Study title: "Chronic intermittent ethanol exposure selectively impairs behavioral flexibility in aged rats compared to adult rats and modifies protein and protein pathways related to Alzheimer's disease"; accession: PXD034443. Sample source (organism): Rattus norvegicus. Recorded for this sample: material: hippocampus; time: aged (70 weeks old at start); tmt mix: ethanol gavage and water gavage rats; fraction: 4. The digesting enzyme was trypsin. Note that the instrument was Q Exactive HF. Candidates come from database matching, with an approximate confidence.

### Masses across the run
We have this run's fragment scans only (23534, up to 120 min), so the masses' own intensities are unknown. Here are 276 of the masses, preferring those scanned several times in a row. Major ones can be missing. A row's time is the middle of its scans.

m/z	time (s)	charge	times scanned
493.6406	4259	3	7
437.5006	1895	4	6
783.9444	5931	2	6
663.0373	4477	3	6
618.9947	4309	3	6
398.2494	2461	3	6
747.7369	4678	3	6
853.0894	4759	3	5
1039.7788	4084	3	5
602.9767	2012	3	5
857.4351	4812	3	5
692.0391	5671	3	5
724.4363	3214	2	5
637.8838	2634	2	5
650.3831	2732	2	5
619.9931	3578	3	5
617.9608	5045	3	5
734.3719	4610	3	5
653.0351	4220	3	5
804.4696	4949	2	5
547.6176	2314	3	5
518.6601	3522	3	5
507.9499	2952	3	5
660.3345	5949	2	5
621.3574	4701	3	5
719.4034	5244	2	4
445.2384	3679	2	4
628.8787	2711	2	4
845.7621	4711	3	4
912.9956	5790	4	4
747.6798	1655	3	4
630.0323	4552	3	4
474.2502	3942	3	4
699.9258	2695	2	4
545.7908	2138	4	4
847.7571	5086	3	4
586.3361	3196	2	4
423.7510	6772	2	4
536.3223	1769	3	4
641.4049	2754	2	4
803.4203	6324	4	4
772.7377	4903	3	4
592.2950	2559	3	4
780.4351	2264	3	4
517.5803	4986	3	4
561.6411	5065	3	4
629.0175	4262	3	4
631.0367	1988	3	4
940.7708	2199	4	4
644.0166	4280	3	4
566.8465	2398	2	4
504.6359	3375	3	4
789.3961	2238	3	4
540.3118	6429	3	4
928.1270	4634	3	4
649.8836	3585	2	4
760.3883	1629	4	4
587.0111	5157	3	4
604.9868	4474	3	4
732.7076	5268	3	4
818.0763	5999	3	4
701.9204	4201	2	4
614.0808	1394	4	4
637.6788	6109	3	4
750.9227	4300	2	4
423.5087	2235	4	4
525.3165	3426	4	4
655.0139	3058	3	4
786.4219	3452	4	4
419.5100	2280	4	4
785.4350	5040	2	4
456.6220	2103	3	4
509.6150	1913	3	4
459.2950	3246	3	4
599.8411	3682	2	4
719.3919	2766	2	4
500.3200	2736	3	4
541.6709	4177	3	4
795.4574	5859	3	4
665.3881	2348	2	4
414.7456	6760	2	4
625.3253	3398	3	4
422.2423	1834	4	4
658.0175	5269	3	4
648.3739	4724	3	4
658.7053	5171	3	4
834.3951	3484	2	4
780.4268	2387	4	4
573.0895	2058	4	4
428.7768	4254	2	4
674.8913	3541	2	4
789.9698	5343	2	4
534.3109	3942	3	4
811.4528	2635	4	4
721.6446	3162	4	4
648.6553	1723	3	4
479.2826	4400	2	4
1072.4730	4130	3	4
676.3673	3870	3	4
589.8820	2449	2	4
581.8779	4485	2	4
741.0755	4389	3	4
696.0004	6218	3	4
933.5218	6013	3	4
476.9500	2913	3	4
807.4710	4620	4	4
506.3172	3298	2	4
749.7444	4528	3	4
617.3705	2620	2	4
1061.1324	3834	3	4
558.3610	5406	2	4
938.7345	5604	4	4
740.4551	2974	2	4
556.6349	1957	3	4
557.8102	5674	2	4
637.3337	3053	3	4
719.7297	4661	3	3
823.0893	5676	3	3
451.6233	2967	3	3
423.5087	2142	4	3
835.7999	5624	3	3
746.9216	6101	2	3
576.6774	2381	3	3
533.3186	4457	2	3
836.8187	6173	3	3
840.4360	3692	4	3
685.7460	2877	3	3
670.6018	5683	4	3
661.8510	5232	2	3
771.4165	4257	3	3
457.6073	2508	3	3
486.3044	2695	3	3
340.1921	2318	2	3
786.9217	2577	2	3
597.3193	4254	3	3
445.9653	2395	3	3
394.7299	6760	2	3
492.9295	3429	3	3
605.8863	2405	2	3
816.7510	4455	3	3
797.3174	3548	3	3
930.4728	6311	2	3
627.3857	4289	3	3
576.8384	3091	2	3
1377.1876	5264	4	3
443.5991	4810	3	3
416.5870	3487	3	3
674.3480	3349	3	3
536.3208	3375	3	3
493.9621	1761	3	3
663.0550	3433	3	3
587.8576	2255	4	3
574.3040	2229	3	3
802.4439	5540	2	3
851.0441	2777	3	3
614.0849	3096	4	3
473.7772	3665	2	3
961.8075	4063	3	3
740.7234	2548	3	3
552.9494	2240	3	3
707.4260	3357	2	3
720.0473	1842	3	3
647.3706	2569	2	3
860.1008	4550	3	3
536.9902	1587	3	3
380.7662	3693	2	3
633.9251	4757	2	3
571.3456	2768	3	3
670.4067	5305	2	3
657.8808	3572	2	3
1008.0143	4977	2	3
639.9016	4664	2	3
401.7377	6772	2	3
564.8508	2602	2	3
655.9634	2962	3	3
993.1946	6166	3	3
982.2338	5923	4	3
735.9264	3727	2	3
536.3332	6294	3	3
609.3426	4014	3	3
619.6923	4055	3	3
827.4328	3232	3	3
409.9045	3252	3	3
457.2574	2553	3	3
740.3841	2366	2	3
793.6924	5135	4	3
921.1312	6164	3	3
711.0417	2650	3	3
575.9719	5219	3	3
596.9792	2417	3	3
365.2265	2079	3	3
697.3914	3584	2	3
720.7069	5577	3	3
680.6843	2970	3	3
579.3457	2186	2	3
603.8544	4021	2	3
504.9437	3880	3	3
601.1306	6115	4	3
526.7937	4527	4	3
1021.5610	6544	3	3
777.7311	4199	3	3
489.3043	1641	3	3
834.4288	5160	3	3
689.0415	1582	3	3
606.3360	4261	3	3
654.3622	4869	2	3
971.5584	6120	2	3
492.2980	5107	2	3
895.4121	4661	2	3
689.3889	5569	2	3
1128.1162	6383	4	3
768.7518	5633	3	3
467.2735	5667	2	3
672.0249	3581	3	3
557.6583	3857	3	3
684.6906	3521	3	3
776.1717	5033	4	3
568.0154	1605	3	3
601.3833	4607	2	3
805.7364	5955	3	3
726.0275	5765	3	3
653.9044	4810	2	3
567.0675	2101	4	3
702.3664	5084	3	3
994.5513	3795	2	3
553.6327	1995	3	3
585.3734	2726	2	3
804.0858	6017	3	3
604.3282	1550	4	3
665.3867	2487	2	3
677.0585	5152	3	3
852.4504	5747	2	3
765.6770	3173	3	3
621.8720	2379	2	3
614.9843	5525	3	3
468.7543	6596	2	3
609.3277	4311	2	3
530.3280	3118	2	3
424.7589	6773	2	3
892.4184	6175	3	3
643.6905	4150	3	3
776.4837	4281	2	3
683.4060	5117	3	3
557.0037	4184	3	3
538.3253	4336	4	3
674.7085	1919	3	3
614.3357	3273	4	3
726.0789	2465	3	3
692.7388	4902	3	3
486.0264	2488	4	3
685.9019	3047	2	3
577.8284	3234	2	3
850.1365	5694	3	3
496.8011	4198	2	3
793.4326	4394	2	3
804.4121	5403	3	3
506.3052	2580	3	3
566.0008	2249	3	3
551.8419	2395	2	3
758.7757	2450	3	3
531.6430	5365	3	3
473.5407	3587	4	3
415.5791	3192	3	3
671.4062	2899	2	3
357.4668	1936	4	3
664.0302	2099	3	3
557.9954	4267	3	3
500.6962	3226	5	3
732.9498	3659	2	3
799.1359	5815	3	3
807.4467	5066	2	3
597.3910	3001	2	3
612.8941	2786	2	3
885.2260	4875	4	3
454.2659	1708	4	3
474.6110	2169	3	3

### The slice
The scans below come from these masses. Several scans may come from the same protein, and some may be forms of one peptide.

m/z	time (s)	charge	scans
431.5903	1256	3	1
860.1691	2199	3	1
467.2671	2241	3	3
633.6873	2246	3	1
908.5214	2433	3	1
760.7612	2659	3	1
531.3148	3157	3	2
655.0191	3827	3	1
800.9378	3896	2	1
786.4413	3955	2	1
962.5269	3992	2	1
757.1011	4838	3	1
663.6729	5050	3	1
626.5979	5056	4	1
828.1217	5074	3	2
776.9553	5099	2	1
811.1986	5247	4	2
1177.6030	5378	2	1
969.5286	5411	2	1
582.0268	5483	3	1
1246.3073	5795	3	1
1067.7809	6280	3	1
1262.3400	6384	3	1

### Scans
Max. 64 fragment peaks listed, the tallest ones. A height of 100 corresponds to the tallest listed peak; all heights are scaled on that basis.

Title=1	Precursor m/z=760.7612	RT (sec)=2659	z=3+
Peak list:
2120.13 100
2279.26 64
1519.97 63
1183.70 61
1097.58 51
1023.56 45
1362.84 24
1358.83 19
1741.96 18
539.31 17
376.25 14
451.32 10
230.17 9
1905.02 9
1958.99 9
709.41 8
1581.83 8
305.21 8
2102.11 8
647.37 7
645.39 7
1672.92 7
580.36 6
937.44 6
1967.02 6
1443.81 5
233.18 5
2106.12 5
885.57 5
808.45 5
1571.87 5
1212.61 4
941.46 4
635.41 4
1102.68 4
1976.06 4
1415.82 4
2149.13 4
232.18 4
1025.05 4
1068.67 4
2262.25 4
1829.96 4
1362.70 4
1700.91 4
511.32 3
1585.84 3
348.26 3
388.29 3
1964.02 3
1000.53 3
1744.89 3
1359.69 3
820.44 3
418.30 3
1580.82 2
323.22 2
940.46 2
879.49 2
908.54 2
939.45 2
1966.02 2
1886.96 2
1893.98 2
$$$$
Assignments:
451.32: y1
580.36: y2
709.41: y3
1000.53: y5
1097.58: y6
1212.61: y7
1741.96: y9
1905.02: y10
376.25: b1
539.31: b2
1068.67: b4
1183.70: b5
1443.81: b7
1571.87: b8
1700.91: b9
1829.96: b10
820.44: y4-NH3
348.26: a1
511.32: a2
1415.82: a7
1672.92: a9
645.39: int(PK(tmtpro)D)
808.45: int(YPK(tmtpro)D)
305.21: tag ion
Putative peptide: (tmtpro)-AYPK(tmtpro)DPYQEEK(tmtpro)
Certainty: confident
Lower-ranked matches: nothing close
From: Lysosomal acid phosphatase (Acp2, P20611)

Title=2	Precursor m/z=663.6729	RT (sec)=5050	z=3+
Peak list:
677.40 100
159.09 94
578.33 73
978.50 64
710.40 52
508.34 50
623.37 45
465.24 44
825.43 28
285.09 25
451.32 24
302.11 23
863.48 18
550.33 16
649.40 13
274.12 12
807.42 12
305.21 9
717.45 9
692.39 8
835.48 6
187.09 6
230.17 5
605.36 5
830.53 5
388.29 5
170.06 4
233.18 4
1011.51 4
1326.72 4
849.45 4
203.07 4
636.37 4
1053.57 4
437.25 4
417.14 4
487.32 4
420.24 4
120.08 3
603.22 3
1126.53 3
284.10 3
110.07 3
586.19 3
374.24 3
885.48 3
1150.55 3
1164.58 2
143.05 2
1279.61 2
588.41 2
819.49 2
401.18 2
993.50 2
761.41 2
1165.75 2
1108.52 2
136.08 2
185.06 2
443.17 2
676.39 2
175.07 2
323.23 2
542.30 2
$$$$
Assignments:
451.32: y1
508.34: y2
623.37: y3
710.40: y4
825.43: y5
1011.51: y6
1126.53: y7
465.24: b1
578.33: b2
677.40: b3
863.48: b4
978.50: b5
1164.58: b6
1279.61: b7
605.36: y3-H2O
692.39: y4-H2O
807.42: y5-H2O
993.50: y6-H2O
1108.52: y7-H2O
437.25: a1
550.33: a2
649.40: a3
835.48: a4
175.07: int(DS-CO)
185.06: int(DS-H2O)
203.07: int(DS)
274.12: int(WD-CO)
302.11: int(WD)
401.18: int(VWD)
417.14: int(DWD)
603.22: int(WDWD)
159.09: imm. W
305.21: tag ion
Putative peptide: (tmtpro)-C(cam)IVWDWDSN(deam)GK(tmtpro)
Certainty: confident
Lower-ranked matches: nothing close
From: Copine 4 (Cpne4, A0ABK0LVU1)

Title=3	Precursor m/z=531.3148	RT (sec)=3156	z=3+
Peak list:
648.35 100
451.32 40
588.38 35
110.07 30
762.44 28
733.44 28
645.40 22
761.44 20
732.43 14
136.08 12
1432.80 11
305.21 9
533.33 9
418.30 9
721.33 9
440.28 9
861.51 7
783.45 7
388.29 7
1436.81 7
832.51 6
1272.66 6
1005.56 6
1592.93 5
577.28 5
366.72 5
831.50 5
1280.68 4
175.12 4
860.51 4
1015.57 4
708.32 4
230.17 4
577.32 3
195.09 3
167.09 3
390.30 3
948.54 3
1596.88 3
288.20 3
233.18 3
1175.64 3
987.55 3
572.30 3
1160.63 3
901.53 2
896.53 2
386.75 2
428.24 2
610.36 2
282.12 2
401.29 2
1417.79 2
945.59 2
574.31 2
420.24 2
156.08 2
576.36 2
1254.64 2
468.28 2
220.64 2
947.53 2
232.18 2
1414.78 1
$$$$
Assignments:
451.32: y1
588.38: y2
645.40: y3
732.43: y4
366.72: y4++
831.50: y5
418.30: b1
533.33: b2
648.35: b3
761.44: b4
860.51: b5
947.53: b6
390.30: a1
733.44: a4
832.51: a5
167.09: int(GH-CO)
195.09: int(GH)
282.12: int(SGH)
110.07: imm. H
305.21: tag ion
Putative peptide: (tmtpro)-IDDIVSGHK(tmtpro)
Certainty: confident
Lower-ranked matches: nothing close
From: T-complex protein 1 subunit gamma (Cct3, Q6P502)

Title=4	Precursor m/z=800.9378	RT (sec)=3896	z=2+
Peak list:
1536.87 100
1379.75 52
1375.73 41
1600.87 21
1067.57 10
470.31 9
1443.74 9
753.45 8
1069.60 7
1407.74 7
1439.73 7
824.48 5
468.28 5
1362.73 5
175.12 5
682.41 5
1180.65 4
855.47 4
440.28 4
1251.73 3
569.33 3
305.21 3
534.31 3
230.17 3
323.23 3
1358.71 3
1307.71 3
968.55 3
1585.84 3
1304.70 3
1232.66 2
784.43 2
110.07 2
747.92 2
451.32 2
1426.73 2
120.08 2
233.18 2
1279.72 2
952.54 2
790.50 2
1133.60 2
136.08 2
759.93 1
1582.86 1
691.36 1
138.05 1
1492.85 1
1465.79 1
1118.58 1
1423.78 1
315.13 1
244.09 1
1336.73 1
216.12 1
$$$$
Assignments:
175.12: y1
534.31: y4
1133.60: y10
468.28: b1
569.33: b2
682.41: b3
753.45: b4
824.48: b5
952.54: b6
1067.57: b7
1180.65: b8
1279.72: b9
470.31: y4-CH4SO
784.43: y7-CH4SO
855.47: y8-CH4SO
968.55: y9-CH4SO
1069.60: y10-CH4SO
440.28: a1
1251.73: a9
1600.87: p
136.08: imm. Y
305.21: tag ion
Putative peptide: (tmtpro)-YTLAAQDLVM(ox)R
Certainty: confident
Lower-ranked matches: nothing close
From: Protein phosphatase 1H (Ppm1h, Q5M821)

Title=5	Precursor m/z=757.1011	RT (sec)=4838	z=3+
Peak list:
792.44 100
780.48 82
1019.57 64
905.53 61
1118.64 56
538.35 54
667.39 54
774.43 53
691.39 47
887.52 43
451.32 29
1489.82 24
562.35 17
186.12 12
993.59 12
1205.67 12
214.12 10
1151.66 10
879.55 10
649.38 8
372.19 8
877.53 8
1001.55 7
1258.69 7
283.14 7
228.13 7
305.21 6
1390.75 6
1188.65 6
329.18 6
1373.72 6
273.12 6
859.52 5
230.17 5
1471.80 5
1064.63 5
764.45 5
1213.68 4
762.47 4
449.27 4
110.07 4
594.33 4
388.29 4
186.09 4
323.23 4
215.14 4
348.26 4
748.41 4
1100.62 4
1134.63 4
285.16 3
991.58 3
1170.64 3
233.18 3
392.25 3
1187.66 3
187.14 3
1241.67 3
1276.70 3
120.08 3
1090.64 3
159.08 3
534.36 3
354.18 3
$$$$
Assignments:
451.32: y1
538.35: y2
667.39: y3
780.48: y4
879.55: y5
993.59: y6
1064.63: y7
1151.66: y8
392.25: b1
449.27: b2
562.35: b3
691.39: b4
792.44: b5
905.53: b6
1019.57: b7
1118.64: b8
1205.67: b9
1276.70: b10
1390.75: b11
1489.82: b12
649.38: y3-H2O
762.47: y4-H2O
1134.63: y8-NH3
774.43: b5-H2O
887.52: b6-H2O
1001.55: b7-H2O
1100.62: b8-H2O
1187.66: b9-H2O
1188.65: b9-NH3
1258.69: b10-H2O
1373.72: b11-NH3
1471.80: b12-H2O
534.36: a3
764.45: a5
877.53: a6
991.58: a7
1090.64: a8
159.08: int(SA)
186.09: int(AN)
186.12: int(NV-CO)
187.14: int(TI-CO)
214.12: int(NV)
215.14: int(TI)
228.13: int(IN)
273.12: int(SAN)
285.16: int(ANV)
329.18: int(TIN)
372.19: int(NVSA)
305.21: tag ion
Putative peptide: (tmtpro)-SGLETINVSANVLESK(tmtpro)
Certainty: confident
Lower-ranked matches: nothing close
From: A-kinase anchor protein SPHKAP (Sphkap, P0C6C0)

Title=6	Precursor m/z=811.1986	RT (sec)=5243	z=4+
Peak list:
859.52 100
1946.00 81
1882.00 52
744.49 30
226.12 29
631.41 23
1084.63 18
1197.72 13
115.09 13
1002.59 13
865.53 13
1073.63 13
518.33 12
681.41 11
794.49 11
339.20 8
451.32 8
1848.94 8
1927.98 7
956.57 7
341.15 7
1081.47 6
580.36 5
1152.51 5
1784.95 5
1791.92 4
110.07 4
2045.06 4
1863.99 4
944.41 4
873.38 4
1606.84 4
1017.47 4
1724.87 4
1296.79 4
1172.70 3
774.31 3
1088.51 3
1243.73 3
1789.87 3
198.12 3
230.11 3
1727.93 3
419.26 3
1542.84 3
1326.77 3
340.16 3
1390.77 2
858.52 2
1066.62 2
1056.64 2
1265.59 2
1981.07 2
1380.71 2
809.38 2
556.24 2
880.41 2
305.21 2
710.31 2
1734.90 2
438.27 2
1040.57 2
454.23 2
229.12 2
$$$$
Assignments:
451.32: y1
580.36: y2
681.41: y3
794.49: y4
865.53: y5
1002.59: y6
1073.63: y7
1172.70: y8
1243.73: y9
1390.77: y10
1606.84: y12
1734.90: y14
1791.92: y15
1848.94: y16
1946.00: y17
2045.06: y18
419.26: b1
518.33: b2
631.41: b3
744.49: b4
859.52: b5
956.57: b6
1084.63: b7
1197.72: b8
1296.79: b9
1326.77: y10-CH4SO
1542.84: y12-CH4SO
1727.93: y15-CH4SO
1784.95: y16-CH4SO
1882.00: y17-CH4SO
1927.98: y17-H2O
1981.07: y18-CH4SO
1066.62: b7-H2O
1056.64: a7
198.12: int(PQ-CO)
226.12: int(PQ)
229.12: int(LD)
339.20: int(PQL)
340.16: int(PGGGA)
341.15: int(DPQ)
438.27: int(PQLV)
454.23: int(LDPQ)
110.07: imm. H
305.21: tag ion
Putative peptide: (tmtpro)-NVLLDPQLVPGGGASEM(ox)AVAHALTEK(tmtpro)
Certainty: confident
Lower-ranked matches: nothing close
From: T-complex protein 1 subunit gamma (Cct3, Q6P502)

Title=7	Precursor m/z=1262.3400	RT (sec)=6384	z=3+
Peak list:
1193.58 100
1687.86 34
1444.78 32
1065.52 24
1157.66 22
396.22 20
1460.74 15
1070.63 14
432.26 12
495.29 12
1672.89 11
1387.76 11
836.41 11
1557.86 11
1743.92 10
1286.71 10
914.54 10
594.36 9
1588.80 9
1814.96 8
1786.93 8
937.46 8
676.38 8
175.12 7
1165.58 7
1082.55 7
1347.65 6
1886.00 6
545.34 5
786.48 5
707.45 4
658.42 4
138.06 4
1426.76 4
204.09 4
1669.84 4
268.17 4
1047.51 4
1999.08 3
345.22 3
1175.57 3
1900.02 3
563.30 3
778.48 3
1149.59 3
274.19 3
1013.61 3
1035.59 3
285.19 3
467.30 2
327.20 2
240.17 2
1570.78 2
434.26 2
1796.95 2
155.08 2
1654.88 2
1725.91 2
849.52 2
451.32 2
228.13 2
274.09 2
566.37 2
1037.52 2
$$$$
Assignments:
175.12: y1
274.19: y2
345.22: y3
432.26: y4
545.34: y5
658.42: y6
786.48: y7
914.54: y8
1013.61: y9
1070.63: y10
1157.66: y11
1286.71: y12
1387.76: y13
1444.78: y14
1557.86: y15
1672.89: y16
1743.92: y17
1814.96: y18
1886.00: y19
1999.08: y20
434.26: b1
563.30: b2
676.38: b3
836.41: b4
937.46: b5
1065.52: b6
1193.58: b7
1347.65: b9
1460.74: b10
1588.80: b11
1687.86: b12
1786.93: b13
1900.02: b14
1426.76: y14-H2O
1654.88: y16-H2O
1725.91: y17-H2O
1796.95: y18-H2O
1047.51: b6-H2O
1175.57: b7-H2O
1570.78: b11-H2O
1669.84: b12-H2O
1037.52: a6
1165.58: a7
155.08: int(PG)
228.13: int(QV)
268.17: int(PGL)
327.20: int(QVV)
396.22: int(QPGL)
495.29: int(PGLQV)
594.36: int(PGLQVV)
Putative peptide: (tmtpro)-EELC(cam)TQQPGLQVVLAAADLGTESGVQQLLSAVR
Certainty: confident
Lower-ranked matches: nothing close
From: Sepiapterin reductase (Spr, P18297)

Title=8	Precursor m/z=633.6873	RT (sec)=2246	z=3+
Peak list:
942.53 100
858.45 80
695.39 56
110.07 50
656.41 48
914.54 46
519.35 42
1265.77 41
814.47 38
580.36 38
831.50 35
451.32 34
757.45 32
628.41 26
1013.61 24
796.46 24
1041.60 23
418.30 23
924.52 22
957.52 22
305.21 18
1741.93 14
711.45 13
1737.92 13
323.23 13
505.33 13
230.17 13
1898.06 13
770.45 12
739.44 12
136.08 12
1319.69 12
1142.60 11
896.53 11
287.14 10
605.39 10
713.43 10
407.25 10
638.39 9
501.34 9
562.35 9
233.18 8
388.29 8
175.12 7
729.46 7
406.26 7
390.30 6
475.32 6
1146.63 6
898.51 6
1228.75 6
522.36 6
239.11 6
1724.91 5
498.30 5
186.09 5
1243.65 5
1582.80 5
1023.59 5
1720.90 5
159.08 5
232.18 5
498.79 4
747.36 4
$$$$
Assignments:
451.32: y1
580.36: y2
695.39: y3
858.45: y4
957.52: y5
1142.60: y7
1243.65: y8
418.30: b1
519.35: b2
656.41: b3
757.45: b4
814.47: b5
942.53: b6
1041.60: b7
1319.69: b9
562.35: y2-H2O
501.34: b2-H2O
638.39: b3-H2O
739.44: b4-H2O
796.46: b5-H2O
924.52: b6-H2O
1023.59: b7-H2O
390.30: a1
628.41: a3
729.46: a4
914.54: a6
1013.61: a7
159.08: int(TG)
186.09: int(GQ)
239.11: int(TH)
287.14: int(TGQ)
110.07: imm. H
136.08: imm. Y
305.21: tag ion
Putative peptide: (tmtpro)-ITHTGQVYDEK(tmtpro)
Certainty: confident
Lower-ranked matches: nothing close
From: NADH dehydrogenase [ubiquinone] iron-sulfur protein 6, mitochondrial (Ndufs6, D3ZCZ9)

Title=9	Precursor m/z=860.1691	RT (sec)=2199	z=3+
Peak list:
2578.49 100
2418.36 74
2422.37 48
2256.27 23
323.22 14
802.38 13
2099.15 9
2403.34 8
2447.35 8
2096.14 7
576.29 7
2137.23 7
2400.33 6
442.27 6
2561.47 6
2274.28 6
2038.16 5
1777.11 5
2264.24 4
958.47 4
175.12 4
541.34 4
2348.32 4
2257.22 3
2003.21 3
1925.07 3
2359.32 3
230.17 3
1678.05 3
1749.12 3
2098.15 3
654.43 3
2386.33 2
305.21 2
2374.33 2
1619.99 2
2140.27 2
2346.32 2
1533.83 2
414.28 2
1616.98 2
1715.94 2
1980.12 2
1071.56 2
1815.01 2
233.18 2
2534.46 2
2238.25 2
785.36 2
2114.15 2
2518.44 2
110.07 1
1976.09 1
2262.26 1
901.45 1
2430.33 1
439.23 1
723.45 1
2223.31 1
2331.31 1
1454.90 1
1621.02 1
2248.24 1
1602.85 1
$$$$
Assignments: -
Putative peptide: unidentified

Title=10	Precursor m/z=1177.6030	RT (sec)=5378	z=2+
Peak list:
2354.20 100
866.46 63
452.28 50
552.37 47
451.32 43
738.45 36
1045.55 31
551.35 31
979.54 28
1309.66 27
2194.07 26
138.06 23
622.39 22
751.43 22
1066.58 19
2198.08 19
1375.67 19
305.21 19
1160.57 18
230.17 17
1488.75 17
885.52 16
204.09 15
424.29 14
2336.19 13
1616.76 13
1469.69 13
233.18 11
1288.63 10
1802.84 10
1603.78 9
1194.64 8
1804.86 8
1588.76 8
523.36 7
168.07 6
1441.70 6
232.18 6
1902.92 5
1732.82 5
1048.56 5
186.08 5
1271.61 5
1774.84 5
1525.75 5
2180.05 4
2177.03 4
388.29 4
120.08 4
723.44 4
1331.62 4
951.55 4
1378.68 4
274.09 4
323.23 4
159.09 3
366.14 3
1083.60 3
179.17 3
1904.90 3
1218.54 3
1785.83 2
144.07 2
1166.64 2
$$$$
Assignments:
451.32: y1
552.37: y2
738.45: y3
885.52: y4
1045.55: y5
1160.57: y6
1288.63: y7
1375.67: y8
1488.75: y9
1603.78: y10
1732.82: y11
1902.92: y13
452.28: b1
551.35: b2
622.39: b3
751.43: b4
866.46: b5
979.54: b6
1066.58: b7
1194.64: b8
1309.66: b9
1469.69: b10
1616.76: b11
1802.84: b12
1271.61: y7-NH3
1048.56: b7-H2O
424.29: a1
523.36: a2
723.44: a4
951.55: a6
1166.64: a8
1441.70: a10
1588.76: a11
1774.84: a12
2354.20: p
120.08: imm. F
159.09: imm. W
305.21: tag ion
Putative peptide: (tmtpro)-FVAEDLSQDC(cam)FWTK(tmtpro)
Certainty: confident
Lower-ranked matches: nothing close
From: Protein diaphanous homolog 1 (Diaph1, F1M775)

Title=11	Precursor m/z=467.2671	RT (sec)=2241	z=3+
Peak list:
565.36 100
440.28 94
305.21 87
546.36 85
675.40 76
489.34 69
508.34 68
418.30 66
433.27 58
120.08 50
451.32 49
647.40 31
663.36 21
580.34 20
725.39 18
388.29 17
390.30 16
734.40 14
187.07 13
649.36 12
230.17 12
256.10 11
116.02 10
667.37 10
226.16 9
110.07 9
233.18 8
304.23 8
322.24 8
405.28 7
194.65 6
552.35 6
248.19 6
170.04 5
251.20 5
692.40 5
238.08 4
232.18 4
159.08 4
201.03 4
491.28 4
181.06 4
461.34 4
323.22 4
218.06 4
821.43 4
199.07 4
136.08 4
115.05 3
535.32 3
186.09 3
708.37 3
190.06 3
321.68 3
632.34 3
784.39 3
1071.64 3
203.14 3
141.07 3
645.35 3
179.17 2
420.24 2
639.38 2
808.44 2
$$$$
Assignments:
451.32: y1
226.16: y1++
508.34: y2
565.36: y3
725.39: y4
418.30: b1
489.34: b2
546.36: b3
675.40: b4
708.37: y4-NH3
390.30: a1
461.34: a2
647.40: a4
115.05: int(GG)
159.08: int(GE-CO)
187.07: int(GE)
190.06: int(C(cam)G-CO)
218.06: int(C(cam)G)
305.21: tag ion
Putative peptide: (tmtpro)-LAGEC(cam)GGK(tmtpro)
Certainty: confident
Lower-ranked matches: nothing close
From: Delta-1-pyrroline-5-carboxylate dehydrogenase, mitochondrial (Aldh4a1, P0C2X9)

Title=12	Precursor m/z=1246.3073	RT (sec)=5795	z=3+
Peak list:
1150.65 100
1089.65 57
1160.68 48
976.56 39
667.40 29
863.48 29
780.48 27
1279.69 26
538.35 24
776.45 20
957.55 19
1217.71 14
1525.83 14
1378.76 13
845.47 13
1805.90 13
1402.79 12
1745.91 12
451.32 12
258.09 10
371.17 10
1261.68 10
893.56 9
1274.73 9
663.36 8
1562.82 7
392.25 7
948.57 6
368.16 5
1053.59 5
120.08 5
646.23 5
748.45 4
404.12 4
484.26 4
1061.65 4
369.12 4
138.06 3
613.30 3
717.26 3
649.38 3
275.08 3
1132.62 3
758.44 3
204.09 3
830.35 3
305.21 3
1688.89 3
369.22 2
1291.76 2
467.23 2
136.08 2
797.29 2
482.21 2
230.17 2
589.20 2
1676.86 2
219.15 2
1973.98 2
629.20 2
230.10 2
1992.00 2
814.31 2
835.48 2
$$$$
Assignments:
451.32: y1
538.35: y2
667.40: y3
780.48: y4
893.56: y5
1053.59: y6
1150.65: y7
1279.69: y8
1378.76: y9
1525.83: y10
1688.89: y11
1745.91: y12
392.25: b1
663.36: b4
776.45: b5
863.48: b6
976.56: b7
1089.65: b8
1160.68: b9
1217.71: b10
1274.73: b11
1402.79: b12
1562.82: b13
1676.86: b14
1805.90: b15
1992.00: b17
649.38: y3-H2O
1261.68: y8-H2O
758.44: b5-H2O
845.47: b6-H2O
1973.98: b17-H2O
748.45: a5
835.48: a6
948.57: a7
1061.65: a8
230.10: int(PC(cam)-CO)
258.09: int(PC(cam))
275.08: int(C(cam)N)
368.16: int(GYF)
371.17: int(PC(cam)I)
404.12: int(C(cam)NE)
467.23: int(VGYF)
484.26: int(PC(cam)II)
613.30: int(PC(cam)IIE)
120.08: imm. F
136.08: imm. Y
305.21: tag ion
Putative peptide: (tmtpro)-SSPSLSILAGGQC(cam)NESVGYFVEPC(cam)IIESK(tmtpro)
Certainty: confident
Lower-ranked matches: nothing close
From: Delta-1-pyrroline-5-carboxylate dehydrogenase, mitochondrial (Aldh4a1, P0C2X9)

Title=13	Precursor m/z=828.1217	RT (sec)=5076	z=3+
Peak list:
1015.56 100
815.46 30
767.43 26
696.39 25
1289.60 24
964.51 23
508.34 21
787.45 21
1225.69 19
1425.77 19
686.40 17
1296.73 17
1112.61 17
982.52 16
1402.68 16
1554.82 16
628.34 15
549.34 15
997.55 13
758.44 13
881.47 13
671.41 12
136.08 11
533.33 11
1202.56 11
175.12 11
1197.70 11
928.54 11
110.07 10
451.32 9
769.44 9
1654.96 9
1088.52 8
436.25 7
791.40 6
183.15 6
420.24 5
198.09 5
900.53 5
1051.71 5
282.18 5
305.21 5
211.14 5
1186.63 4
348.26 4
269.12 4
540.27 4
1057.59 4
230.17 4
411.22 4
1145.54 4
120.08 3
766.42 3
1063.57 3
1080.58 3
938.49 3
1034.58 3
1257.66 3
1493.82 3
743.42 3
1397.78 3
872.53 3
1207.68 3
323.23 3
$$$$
Assignments:
451.32: y1
508.34: y2
671.41: y3
758.44: y4
815.46: y5
928.54: y6
1057.59: y7
1186.63: y8
1257.66: y9
436.25: b1
549.34: b2
686.40: b3
787.45: b4
900.53: b5
1015.56: b6
1112.61: b7
1225.69: b8
1296.73: b9
1425.77: b10
1554.82: b11
769.44: b4-H2O
997.55: b6-H2O
1207.68: b8-H2O
872.53: a5
1197.70: a8
1397.78: a10
183.15: int(PL-CO)
211.14: int(PL)
282.18: int(PLA)
411.22: int(PLAE)
540.27: int(PLAEE)
110.07: imm. H
136.08: imm. Y
305.21: tag ion
Putative peptide: (tmtpro)-MIHTLDPLAEELGSYGK(tmtpro)
Certainty: confident
Lower-ranked matches: nothing close
From: Sodium/potassium/calcium exchanger 2 (Slc24a2, O54701)

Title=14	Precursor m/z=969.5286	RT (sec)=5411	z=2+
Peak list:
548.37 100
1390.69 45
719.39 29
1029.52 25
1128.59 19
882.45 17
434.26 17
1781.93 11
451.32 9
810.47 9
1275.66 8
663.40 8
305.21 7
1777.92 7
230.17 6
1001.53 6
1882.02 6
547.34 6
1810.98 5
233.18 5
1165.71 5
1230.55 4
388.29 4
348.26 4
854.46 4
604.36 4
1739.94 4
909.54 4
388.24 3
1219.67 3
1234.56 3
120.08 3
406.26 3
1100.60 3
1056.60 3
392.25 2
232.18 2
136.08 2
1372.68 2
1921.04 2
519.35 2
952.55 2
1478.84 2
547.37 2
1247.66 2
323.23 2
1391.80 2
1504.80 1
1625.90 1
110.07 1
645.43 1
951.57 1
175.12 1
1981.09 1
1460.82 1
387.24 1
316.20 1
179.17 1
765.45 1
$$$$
Assignments:
451.32: y1
548.37: y2
663.40: y3
810.47: y4
909.54: y5
1056.60: y6
1219.67: y7
1504.80: y10
434.26: b1
547.34: b2
604.36: b3
719.39: b4
882.45: b5
1029.52: b6
1128.59: b7
1275.66: b8
1390.69: b9
1372.68: b9-H2O
406.26: a1
519.35: a2
854.46: a5
1001.53: a6
1100.60: a7
1247.66: a8
120.08: imm. F
136.08: imm. Y
305.21: tag ion
Putative peptide: (tmtpro)-ELGDYFVFDPK(tmtpro)
Certainty: confident
Lower-ranked matches: nothing close
From: Protein diaphanous homolog 1 (Diaph1, F1M775)

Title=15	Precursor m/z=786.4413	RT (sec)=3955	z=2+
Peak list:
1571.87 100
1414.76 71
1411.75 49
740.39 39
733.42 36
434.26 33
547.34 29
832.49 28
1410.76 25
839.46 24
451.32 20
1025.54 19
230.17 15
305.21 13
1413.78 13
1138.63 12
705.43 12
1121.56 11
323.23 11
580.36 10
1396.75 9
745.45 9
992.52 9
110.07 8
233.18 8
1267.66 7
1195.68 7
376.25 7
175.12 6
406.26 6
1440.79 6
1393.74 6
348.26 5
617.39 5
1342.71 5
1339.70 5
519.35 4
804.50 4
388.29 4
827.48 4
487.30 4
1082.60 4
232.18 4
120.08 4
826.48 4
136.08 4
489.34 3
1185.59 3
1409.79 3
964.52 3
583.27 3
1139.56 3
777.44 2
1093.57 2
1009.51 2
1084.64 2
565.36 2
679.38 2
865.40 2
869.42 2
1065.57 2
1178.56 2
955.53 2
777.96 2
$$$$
Assignments:
451.32: y1
580.36: y2
740.39: y3
839.46: y4
1025.54: y5
1138.63: y6
434.26: b1
547.34: b2
733.42: b3
832.49: b4
992.52: b5
1121.56: b6
406.26: a1
519.35: a2
705.43: a3
804.50: a4
964.52: a5
1093.57: a6
777.44: p-H2O++
1571.87: p
305.21: tag ion
Putative peptide: (tmtpro)-ELWVC(cam)EK(tmtpro)
Certainty: tentative
Lower-ranked matches: (tmtpro)-EIWVC(cam)EK(tmtpro), tentative
From: ATP-binding cassette sub-family F member 3 (Abcf3, Q66H39)

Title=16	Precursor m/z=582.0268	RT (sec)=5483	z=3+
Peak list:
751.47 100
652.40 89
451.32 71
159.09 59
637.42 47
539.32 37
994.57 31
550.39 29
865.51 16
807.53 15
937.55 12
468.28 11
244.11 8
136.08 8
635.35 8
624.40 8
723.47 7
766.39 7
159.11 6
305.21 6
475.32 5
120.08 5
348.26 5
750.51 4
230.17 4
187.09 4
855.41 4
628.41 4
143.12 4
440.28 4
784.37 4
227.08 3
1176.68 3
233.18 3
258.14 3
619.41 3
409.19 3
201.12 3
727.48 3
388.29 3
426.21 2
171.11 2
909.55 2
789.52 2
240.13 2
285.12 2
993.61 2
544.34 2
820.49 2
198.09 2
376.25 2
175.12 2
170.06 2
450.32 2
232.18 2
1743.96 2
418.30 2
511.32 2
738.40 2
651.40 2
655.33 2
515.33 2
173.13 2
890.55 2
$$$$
Assignments:
451.32: y1
550.39: y2
637.42: y3
750.51: y4
807.53: y5
993.61: y6
468.28: b1
539.32: b2
652.40: b3
751.47: b4
937.55: b5
994.57: b6
619.41: y3-H2O
789.52: y5-H2O
1176.68: b8-H2O
440.28: a1
511.32: a2
624.40: a3
723.47: a4
909.55: a5
143.12: int(GL-CO)
171.11: int(GL)
173.13: int(LS-CO)
201.12: int(LS)
240.13: int(GLS-H2O)
244.11: int(WG)
258.14: int(GLS)
136.08: imm. Y
159.09: imm. W
305.21: tag ion
Putative peptide: (tmtpro)-YALVWGLSVK(tmtpro)
Certainty: confident
Lower-ranked matches: nothing close
From: Developmentally-regulated GTP-binding protein 1 (Drg1, Q5I0F0)

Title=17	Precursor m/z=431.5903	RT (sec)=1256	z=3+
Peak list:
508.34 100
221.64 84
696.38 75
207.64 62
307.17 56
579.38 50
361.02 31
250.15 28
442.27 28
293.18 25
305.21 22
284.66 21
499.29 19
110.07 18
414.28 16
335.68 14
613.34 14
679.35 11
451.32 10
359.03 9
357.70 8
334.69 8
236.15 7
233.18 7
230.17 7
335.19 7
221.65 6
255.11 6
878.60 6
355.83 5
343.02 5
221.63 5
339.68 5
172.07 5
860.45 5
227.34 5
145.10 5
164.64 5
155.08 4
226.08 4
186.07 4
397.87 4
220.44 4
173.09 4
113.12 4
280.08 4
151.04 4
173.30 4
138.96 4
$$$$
Assignments:
451.32: y1
508.34: y2
579.38: y3
442.27: b1
221.64: b1++
499.29: b2
250.15: b2++
613.34: b3
307.17: b3++
357.70: b4++
696.38: b4-H2O
414.28: a1
145.10: int(TA-CO)
155.08: int(TA-H2O)
172.07: int(GN)
173.09: int(TA)
110.07: imm. H
305.21: tag ion
Putative peptide: (tmtpro)-HGNTAGK(tmtpro)
Certainty: confident
Lower-ranked matches: nothing close
From: Copine 4 (Cpne4, A0ABK0LVU1)

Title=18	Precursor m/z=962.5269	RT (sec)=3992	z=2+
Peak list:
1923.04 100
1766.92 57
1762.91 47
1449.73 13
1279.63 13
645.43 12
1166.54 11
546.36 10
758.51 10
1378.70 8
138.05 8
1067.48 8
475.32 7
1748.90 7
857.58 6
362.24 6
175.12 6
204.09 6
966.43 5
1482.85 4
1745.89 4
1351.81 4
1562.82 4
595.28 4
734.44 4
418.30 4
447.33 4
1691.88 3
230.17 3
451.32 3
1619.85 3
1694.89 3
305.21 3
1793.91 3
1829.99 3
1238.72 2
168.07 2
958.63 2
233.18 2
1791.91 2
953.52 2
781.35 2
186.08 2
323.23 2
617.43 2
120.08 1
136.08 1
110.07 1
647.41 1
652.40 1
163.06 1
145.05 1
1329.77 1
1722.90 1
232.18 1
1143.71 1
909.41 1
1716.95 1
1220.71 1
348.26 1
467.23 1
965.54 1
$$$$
Assignments:
175.12: y1
467.23: y3
595.28: y4
781.35: y6
909.41: y7
966.43: y8
1067.48: y9
1166.54: y10
1279.63: y11
1378.70: y12
1449.73: y13
1562.82: y14
362.24: b1
475.32: b2
546.36: b3
645.43: b4
758.51: b5
857.58: b6
958.63: b7
1143.71: b9
1329.77: b11
447.33: a2
617.43: a4
953.52: p-H2O++
136.08: imm. Y
305.21: tag ion
Putative peptide: (tmtpro)-GIAVIVTGQGEQYER
Certainty: confident
Lower-ranked matches: nothing close
From: Spastin (Spast, B2RYN7)

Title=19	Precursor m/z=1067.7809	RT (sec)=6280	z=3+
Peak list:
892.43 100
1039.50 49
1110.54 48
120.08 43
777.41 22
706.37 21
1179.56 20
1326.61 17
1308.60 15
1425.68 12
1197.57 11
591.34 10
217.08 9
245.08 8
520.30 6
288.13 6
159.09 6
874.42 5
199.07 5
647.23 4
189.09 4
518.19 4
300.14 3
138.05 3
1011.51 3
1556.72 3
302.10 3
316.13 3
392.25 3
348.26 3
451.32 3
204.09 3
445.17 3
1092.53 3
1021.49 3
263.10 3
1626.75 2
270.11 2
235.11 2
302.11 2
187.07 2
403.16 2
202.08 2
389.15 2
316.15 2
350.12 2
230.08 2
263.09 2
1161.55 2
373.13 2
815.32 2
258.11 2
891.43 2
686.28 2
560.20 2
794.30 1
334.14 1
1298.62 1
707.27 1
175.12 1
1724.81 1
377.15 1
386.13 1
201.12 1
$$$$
Assignments:
263.09: y2
350.12: y3
392.25: b1
520.30: b2
591.34: b3
706.37: b4
777.41: b5
892.43: b6
1039.50: b7
1110.54: b8
1197.57: b9
1326.61: b10
1425.68: b11
1556.72: b12
245.08: y2-H2O
874.42: b6-H2O
1021.49: b7-H2O
1092.53: b8-H2O
1179.56: b9-H2O
1308.60: b10-H2O
1724.81: b14-H2O
1011.51: a7
1298.62: a10
187.07: int(AD)
189.09: int(SE-CO)
199.07: int(SE-H2O)
202.08: int(NS)
217.08: int(SE)
230.08: int(DN)
235.11: int(DF-CO)
258.11: int(ADA)
263.10: int(DF)
288.13: int(WE-CO)
302.10: int(DAD)
302.11: int(DW)
316.13: int(WE)
316.15: int(SEV)
334.14: int(ADF)
373.13: int(ADAD)
377.15: int(FDN)
389.15: int(SDW)
445.17: int(WEE)
518.19: int(SDWE)
560.20: int(DWEE)
120.08: imm. F
159.09: imm. W
Putative peptide: (tmtpro)-SQADADFASEVMSVSDWEEFDNSSED
Certainty: confident
Lower-ranked matches: nothing close
From: Kelch-like protein 22 (Klhl22, D3ZZC3)

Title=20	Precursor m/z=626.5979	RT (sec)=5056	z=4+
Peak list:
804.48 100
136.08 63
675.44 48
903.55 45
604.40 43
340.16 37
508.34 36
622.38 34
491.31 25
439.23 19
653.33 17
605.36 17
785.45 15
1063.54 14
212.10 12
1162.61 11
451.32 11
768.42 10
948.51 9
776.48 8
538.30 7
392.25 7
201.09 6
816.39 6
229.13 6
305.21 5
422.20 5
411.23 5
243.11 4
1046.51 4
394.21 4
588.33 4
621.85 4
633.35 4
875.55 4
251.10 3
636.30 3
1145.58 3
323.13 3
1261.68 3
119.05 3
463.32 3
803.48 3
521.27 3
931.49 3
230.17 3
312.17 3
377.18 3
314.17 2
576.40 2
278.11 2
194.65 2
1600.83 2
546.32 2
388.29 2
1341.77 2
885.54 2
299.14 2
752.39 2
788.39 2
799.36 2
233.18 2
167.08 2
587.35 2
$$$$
Assignments:
451.32: y1
508.34: y2
622.38: y3
785.45: y4
948.51: y5
1063.54: y6
1162.61: y7
1261.68: y8
752.39: y10++
1600.83: y11
392.25: b1
491.31: b2
604.40: b3
675.44: b4
804.48: b5
903.55: b6
1341.77: b10
605.36: y3-NH3
768.42: y4-NH3
931.49: y5-NH3
1046.51: y6-NH3
1145.58: y7-NH3
885.54: b6-H2O
463.32: a2
576.40: a3
776.48: a5
875.55: a6
201.09: int(AE)
212.10: int(PN)
243.11: int(NQ)
278.11: int(YN)
314.17: int(LAE)
340.16: int(PNQ)
439.23: int(VPNQ)
538.30: int(PNQVV)
653.33: int(PNQVVD)
136.08: imm. Y
305.21: tag ion
Putative peptide: (tmtpro)-SVLAEVPNQVVDYYNGK(tmtpro)
Certainty: confident
Lower-ranked matches: nothing close
From: Copine 4 (Cpne4, A0ABK0LVU1)

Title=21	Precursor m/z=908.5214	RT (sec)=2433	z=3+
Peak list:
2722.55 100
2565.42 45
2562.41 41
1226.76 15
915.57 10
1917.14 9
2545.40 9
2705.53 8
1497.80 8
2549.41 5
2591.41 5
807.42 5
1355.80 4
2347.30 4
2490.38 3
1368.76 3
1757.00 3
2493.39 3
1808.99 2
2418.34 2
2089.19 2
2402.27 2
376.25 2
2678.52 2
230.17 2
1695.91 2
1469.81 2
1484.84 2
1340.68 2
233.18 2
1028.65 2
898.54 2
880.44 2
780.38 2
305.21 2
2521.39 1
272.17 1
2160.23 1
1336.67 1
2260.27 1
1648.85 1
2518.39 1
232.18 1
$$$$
Assignments:
272.17: y2
915.57: y5
1028.65: y6
1226.76: y8
1355.80: y9
1484.84: y10
1917.14: y11
2089.19: y13
2160.23: y14
376.25: b1
807.42: b6
1368.76: b8
1497.80: b9
1695.91: b11
1808.99: b12
898.54: y5-NH3
1469.81: a9
305.21: tag ion
Putative peptide: (tmtpro)-ASTAGDK(tmtpro)EEPTLPNK(tmtpro)PR
Certainty: confident
Lower-ranked matches: nothing close
From: Sodium/potassium/calcium exchanger 2 (Slc24a2, O54701)

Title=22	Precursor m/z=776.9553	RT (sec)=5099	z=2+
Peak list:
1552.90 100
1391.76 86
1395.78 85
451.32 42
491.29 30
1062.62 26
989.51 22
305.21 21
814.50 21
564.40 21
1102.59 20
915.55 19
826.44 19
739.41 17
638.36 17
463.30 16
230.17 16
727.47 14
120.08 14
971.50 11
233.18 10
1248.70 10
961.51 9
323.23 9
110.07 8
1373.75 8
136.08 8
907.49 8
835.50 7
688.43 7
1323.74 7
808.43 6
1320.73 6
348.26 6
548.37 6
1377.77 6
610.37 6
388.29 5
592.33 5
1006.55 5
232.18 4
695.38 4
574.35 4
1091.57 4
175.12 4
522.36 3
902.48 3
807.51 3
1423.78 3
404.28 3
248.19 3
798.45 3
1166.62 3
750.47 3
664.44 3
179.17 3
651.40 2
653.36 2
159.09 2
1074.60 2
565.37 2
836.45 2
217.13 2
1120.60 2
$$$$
Assignments:
451.32: y1
564.40: y2
727.47: y3
814.50: y4
915.55: y5
1062.62: y6
491.29: b1
638.36: b2
739.41: b3
826.44: b4
989.51: b5
1102.59: b6
808.43: b4-H2O
971.50: b5-H2O
463.30: a1
610.37: a2
798.45: a4
961.51: a5
1074.60: a6
1552.90: p
120.08: imm. F
136.08: imm. Y
159.09: imm. W
305.21: tag ion
Putative peptide: (tmtpro)-WFTSYLK(tmtpro)
Certainty: confident
Lower-ranked matches: nothing close
From: Mitochondrial amidoxime reducing component 2 (Mtarc2, O88994)

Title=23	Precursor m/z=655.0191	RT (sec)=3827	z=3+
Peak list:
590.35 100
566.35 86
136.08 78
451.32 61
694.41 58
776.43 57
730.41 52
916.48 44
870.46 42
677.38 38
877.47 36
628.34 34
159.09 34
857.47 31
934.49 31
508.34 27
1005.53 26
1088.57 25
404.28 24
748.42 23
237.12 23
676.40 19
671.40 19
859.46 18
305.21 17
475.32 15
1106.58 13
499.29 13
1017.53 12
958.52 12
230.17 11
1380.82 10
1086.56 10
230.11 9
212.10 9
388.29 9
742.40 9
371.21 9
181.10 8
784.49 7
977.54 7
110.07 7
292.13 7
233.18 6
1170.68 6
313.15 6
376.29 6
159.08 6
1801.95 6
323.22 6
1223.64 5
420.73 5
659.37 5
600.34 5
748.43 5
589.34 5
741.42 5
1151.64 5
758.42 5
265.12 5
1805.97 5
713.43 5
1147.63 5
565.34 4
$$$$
Assignments:
451.32: y1
566.35: y2
694.41: y3
857.47: y4
958.52: y5
404.28: b1
475.32: b2
590.35: b3
776.43: b4
877.47: b5
934.49: b6
1005.53: b7
1106.58: b8
676.40: y3-H2O
677.38: y3-NH3
758.42: b4-H2O
859.46: b5-H2O
916.48: b6-H2O
1088.57: b8-H2O
376.29: a1
748.43: a4
977.54: a7
159.08: int(TG)
212.10: int(TGA-H2O)
230.11: int(TGA)
237.12: int(TY-CO)
265.12: int(TY)
292.13: int(YQ)
136.08: imm. Y
159.09: imm. W
305.21: tag ion
Putative peptide: (tmtpro)-VADWTGATYQDK(tmtpro)
Certainty: confident
Lower-ranked matches: nothing close
From: Eukaryotic translation initiation factor 3 subunit D (Eif3d, Q6AYK8)

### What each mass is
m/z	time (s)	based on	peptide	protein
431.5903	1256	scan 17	(tmtpro)-HGNTAGK(tmtpro)	Cpne4
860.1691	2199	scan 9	unknown	-
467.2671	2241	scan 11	(tmtpro)-LAGEC(cam)GGK(tmtpro)	Aldh4a1
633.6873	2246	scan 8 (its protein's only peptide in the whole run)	(tmtpro)-ITHTGQVYDEK(tmtpro)	Ndufs6 (rests on one peptide)
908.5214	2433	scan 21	(tmtpro)-ASTAGDK(tmtpro)EEPTLPNK(tmtpro)PR	Slc24a2
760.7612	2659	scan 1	(tmtpro)-AYPK(tmtpro)DPYQEEK(tmtpro)	Acp2
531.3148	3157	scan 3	(tmtpro)-IDDIVSGHK(tmtpro)	Cct3
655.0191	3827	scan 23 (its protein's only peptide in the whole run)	(tmtpro)-VADWTGATYQDK(tmtpro)	Eif3d (rests on one peptide)
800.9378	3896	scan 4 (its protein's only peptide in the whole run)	(tmtpro)-YTLAAQDLVM(ox)R	Ppm1h (rests on one peptide)
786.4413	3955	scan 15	(tmtpro)-ELWVC(cam)EK(tmtpro) (I or L uncertain)	Abcf3
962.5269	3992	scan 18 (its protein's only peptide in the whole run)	(tmtpro)-GIAVIVTGQGEQYER	Spast (rests on one peptide)
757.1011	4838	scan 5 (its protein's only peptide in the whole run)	(tmtpro)-SGLETINVSANVLESK(tmtpro)	Sphkap (rests on one peptide)
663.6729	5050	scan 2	(tmtpro)-C(cam)IVWDWDSN(deam)GK(tmtpro)	Cpne4
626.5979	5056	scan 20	(tmtpro)-SVLAEVPNQVVDYYNGK(tmtpro)	Cpne4
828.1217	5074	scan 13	(tmtpro)-MIHTLDPLAEELGSYGK(tmtpro)	Slc24a2
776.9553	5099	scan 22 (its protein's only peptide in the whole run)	(tmtpro)-WFTSYLK(tmtpro)	Mtarc2 (rests on one peptide)
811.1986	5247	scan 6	(tmtpro)-NVLLDPQLVPGGGASEM(ox)AVAHALTEK(tmtpro)	Cct3
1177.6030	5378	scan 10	(tmtpro)-FVAEDLSQDC(cam)FWTK(tmtpro)	Diaph1
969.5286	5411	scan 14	(tmtpro)-ELGDYFVFDPK(tmtpro)	Diaph1
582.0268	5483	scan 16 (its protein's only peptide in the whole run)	(tmtpro)-YALVWGLSVK(tmtpro)	Drg1 (rests on one peptide)
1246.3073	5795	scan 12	(tmtpro)-SSPSLSILAGGQC(cam)NESVGYFVEPC(cam)IIESK(tmtpro)	Aldh4a1
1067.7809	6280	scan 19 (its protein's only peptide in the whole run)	(tmtpro)-SQADADFASEVMSVSDWEEFDNSSED	Klhl22 (rests on one peptide)
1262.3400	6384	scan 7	(tmtpro)-EELC(cam)TQQPGLQVVLAAADLGTESGVQQLLSAVR	Spr

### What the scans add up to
- Scans 2, 17 and 20: 3 peptides of Copine 4 (Cpne4, A0ABK0LVU1). These scans cover residues 152-158, 246-256 and 540-556 of its 575 residues.
- Scans 3 and 6: 2 peptides of T-complex protein 1 subunit gamma (Cct3, Q6P502). These scans cover residues 400-425 and 519-527 of its 545 residues.
- Scans 10 and 14: 2 peptides of Protein diaphanous homolog 1 (Diaph1, F1M775). These scans cover residues 780-793 and 1110-1120 of its 1265 residues.
- Scans 11 and 12: 2 peptides of Delta-1-pyrroline-5-carboxylate dehydrogenase, mitochondrial (Aldh4a1, P0C2X9). These scans cover residues 310-317 and 408-436 of its 563 residues.
- Scans 13 and 21: 2 peptides of Sodium/potassium/calcium exchanger 2 (Slc24a2, O54701). These scans cover residues 312-328 and 351-367 of its 670 residues.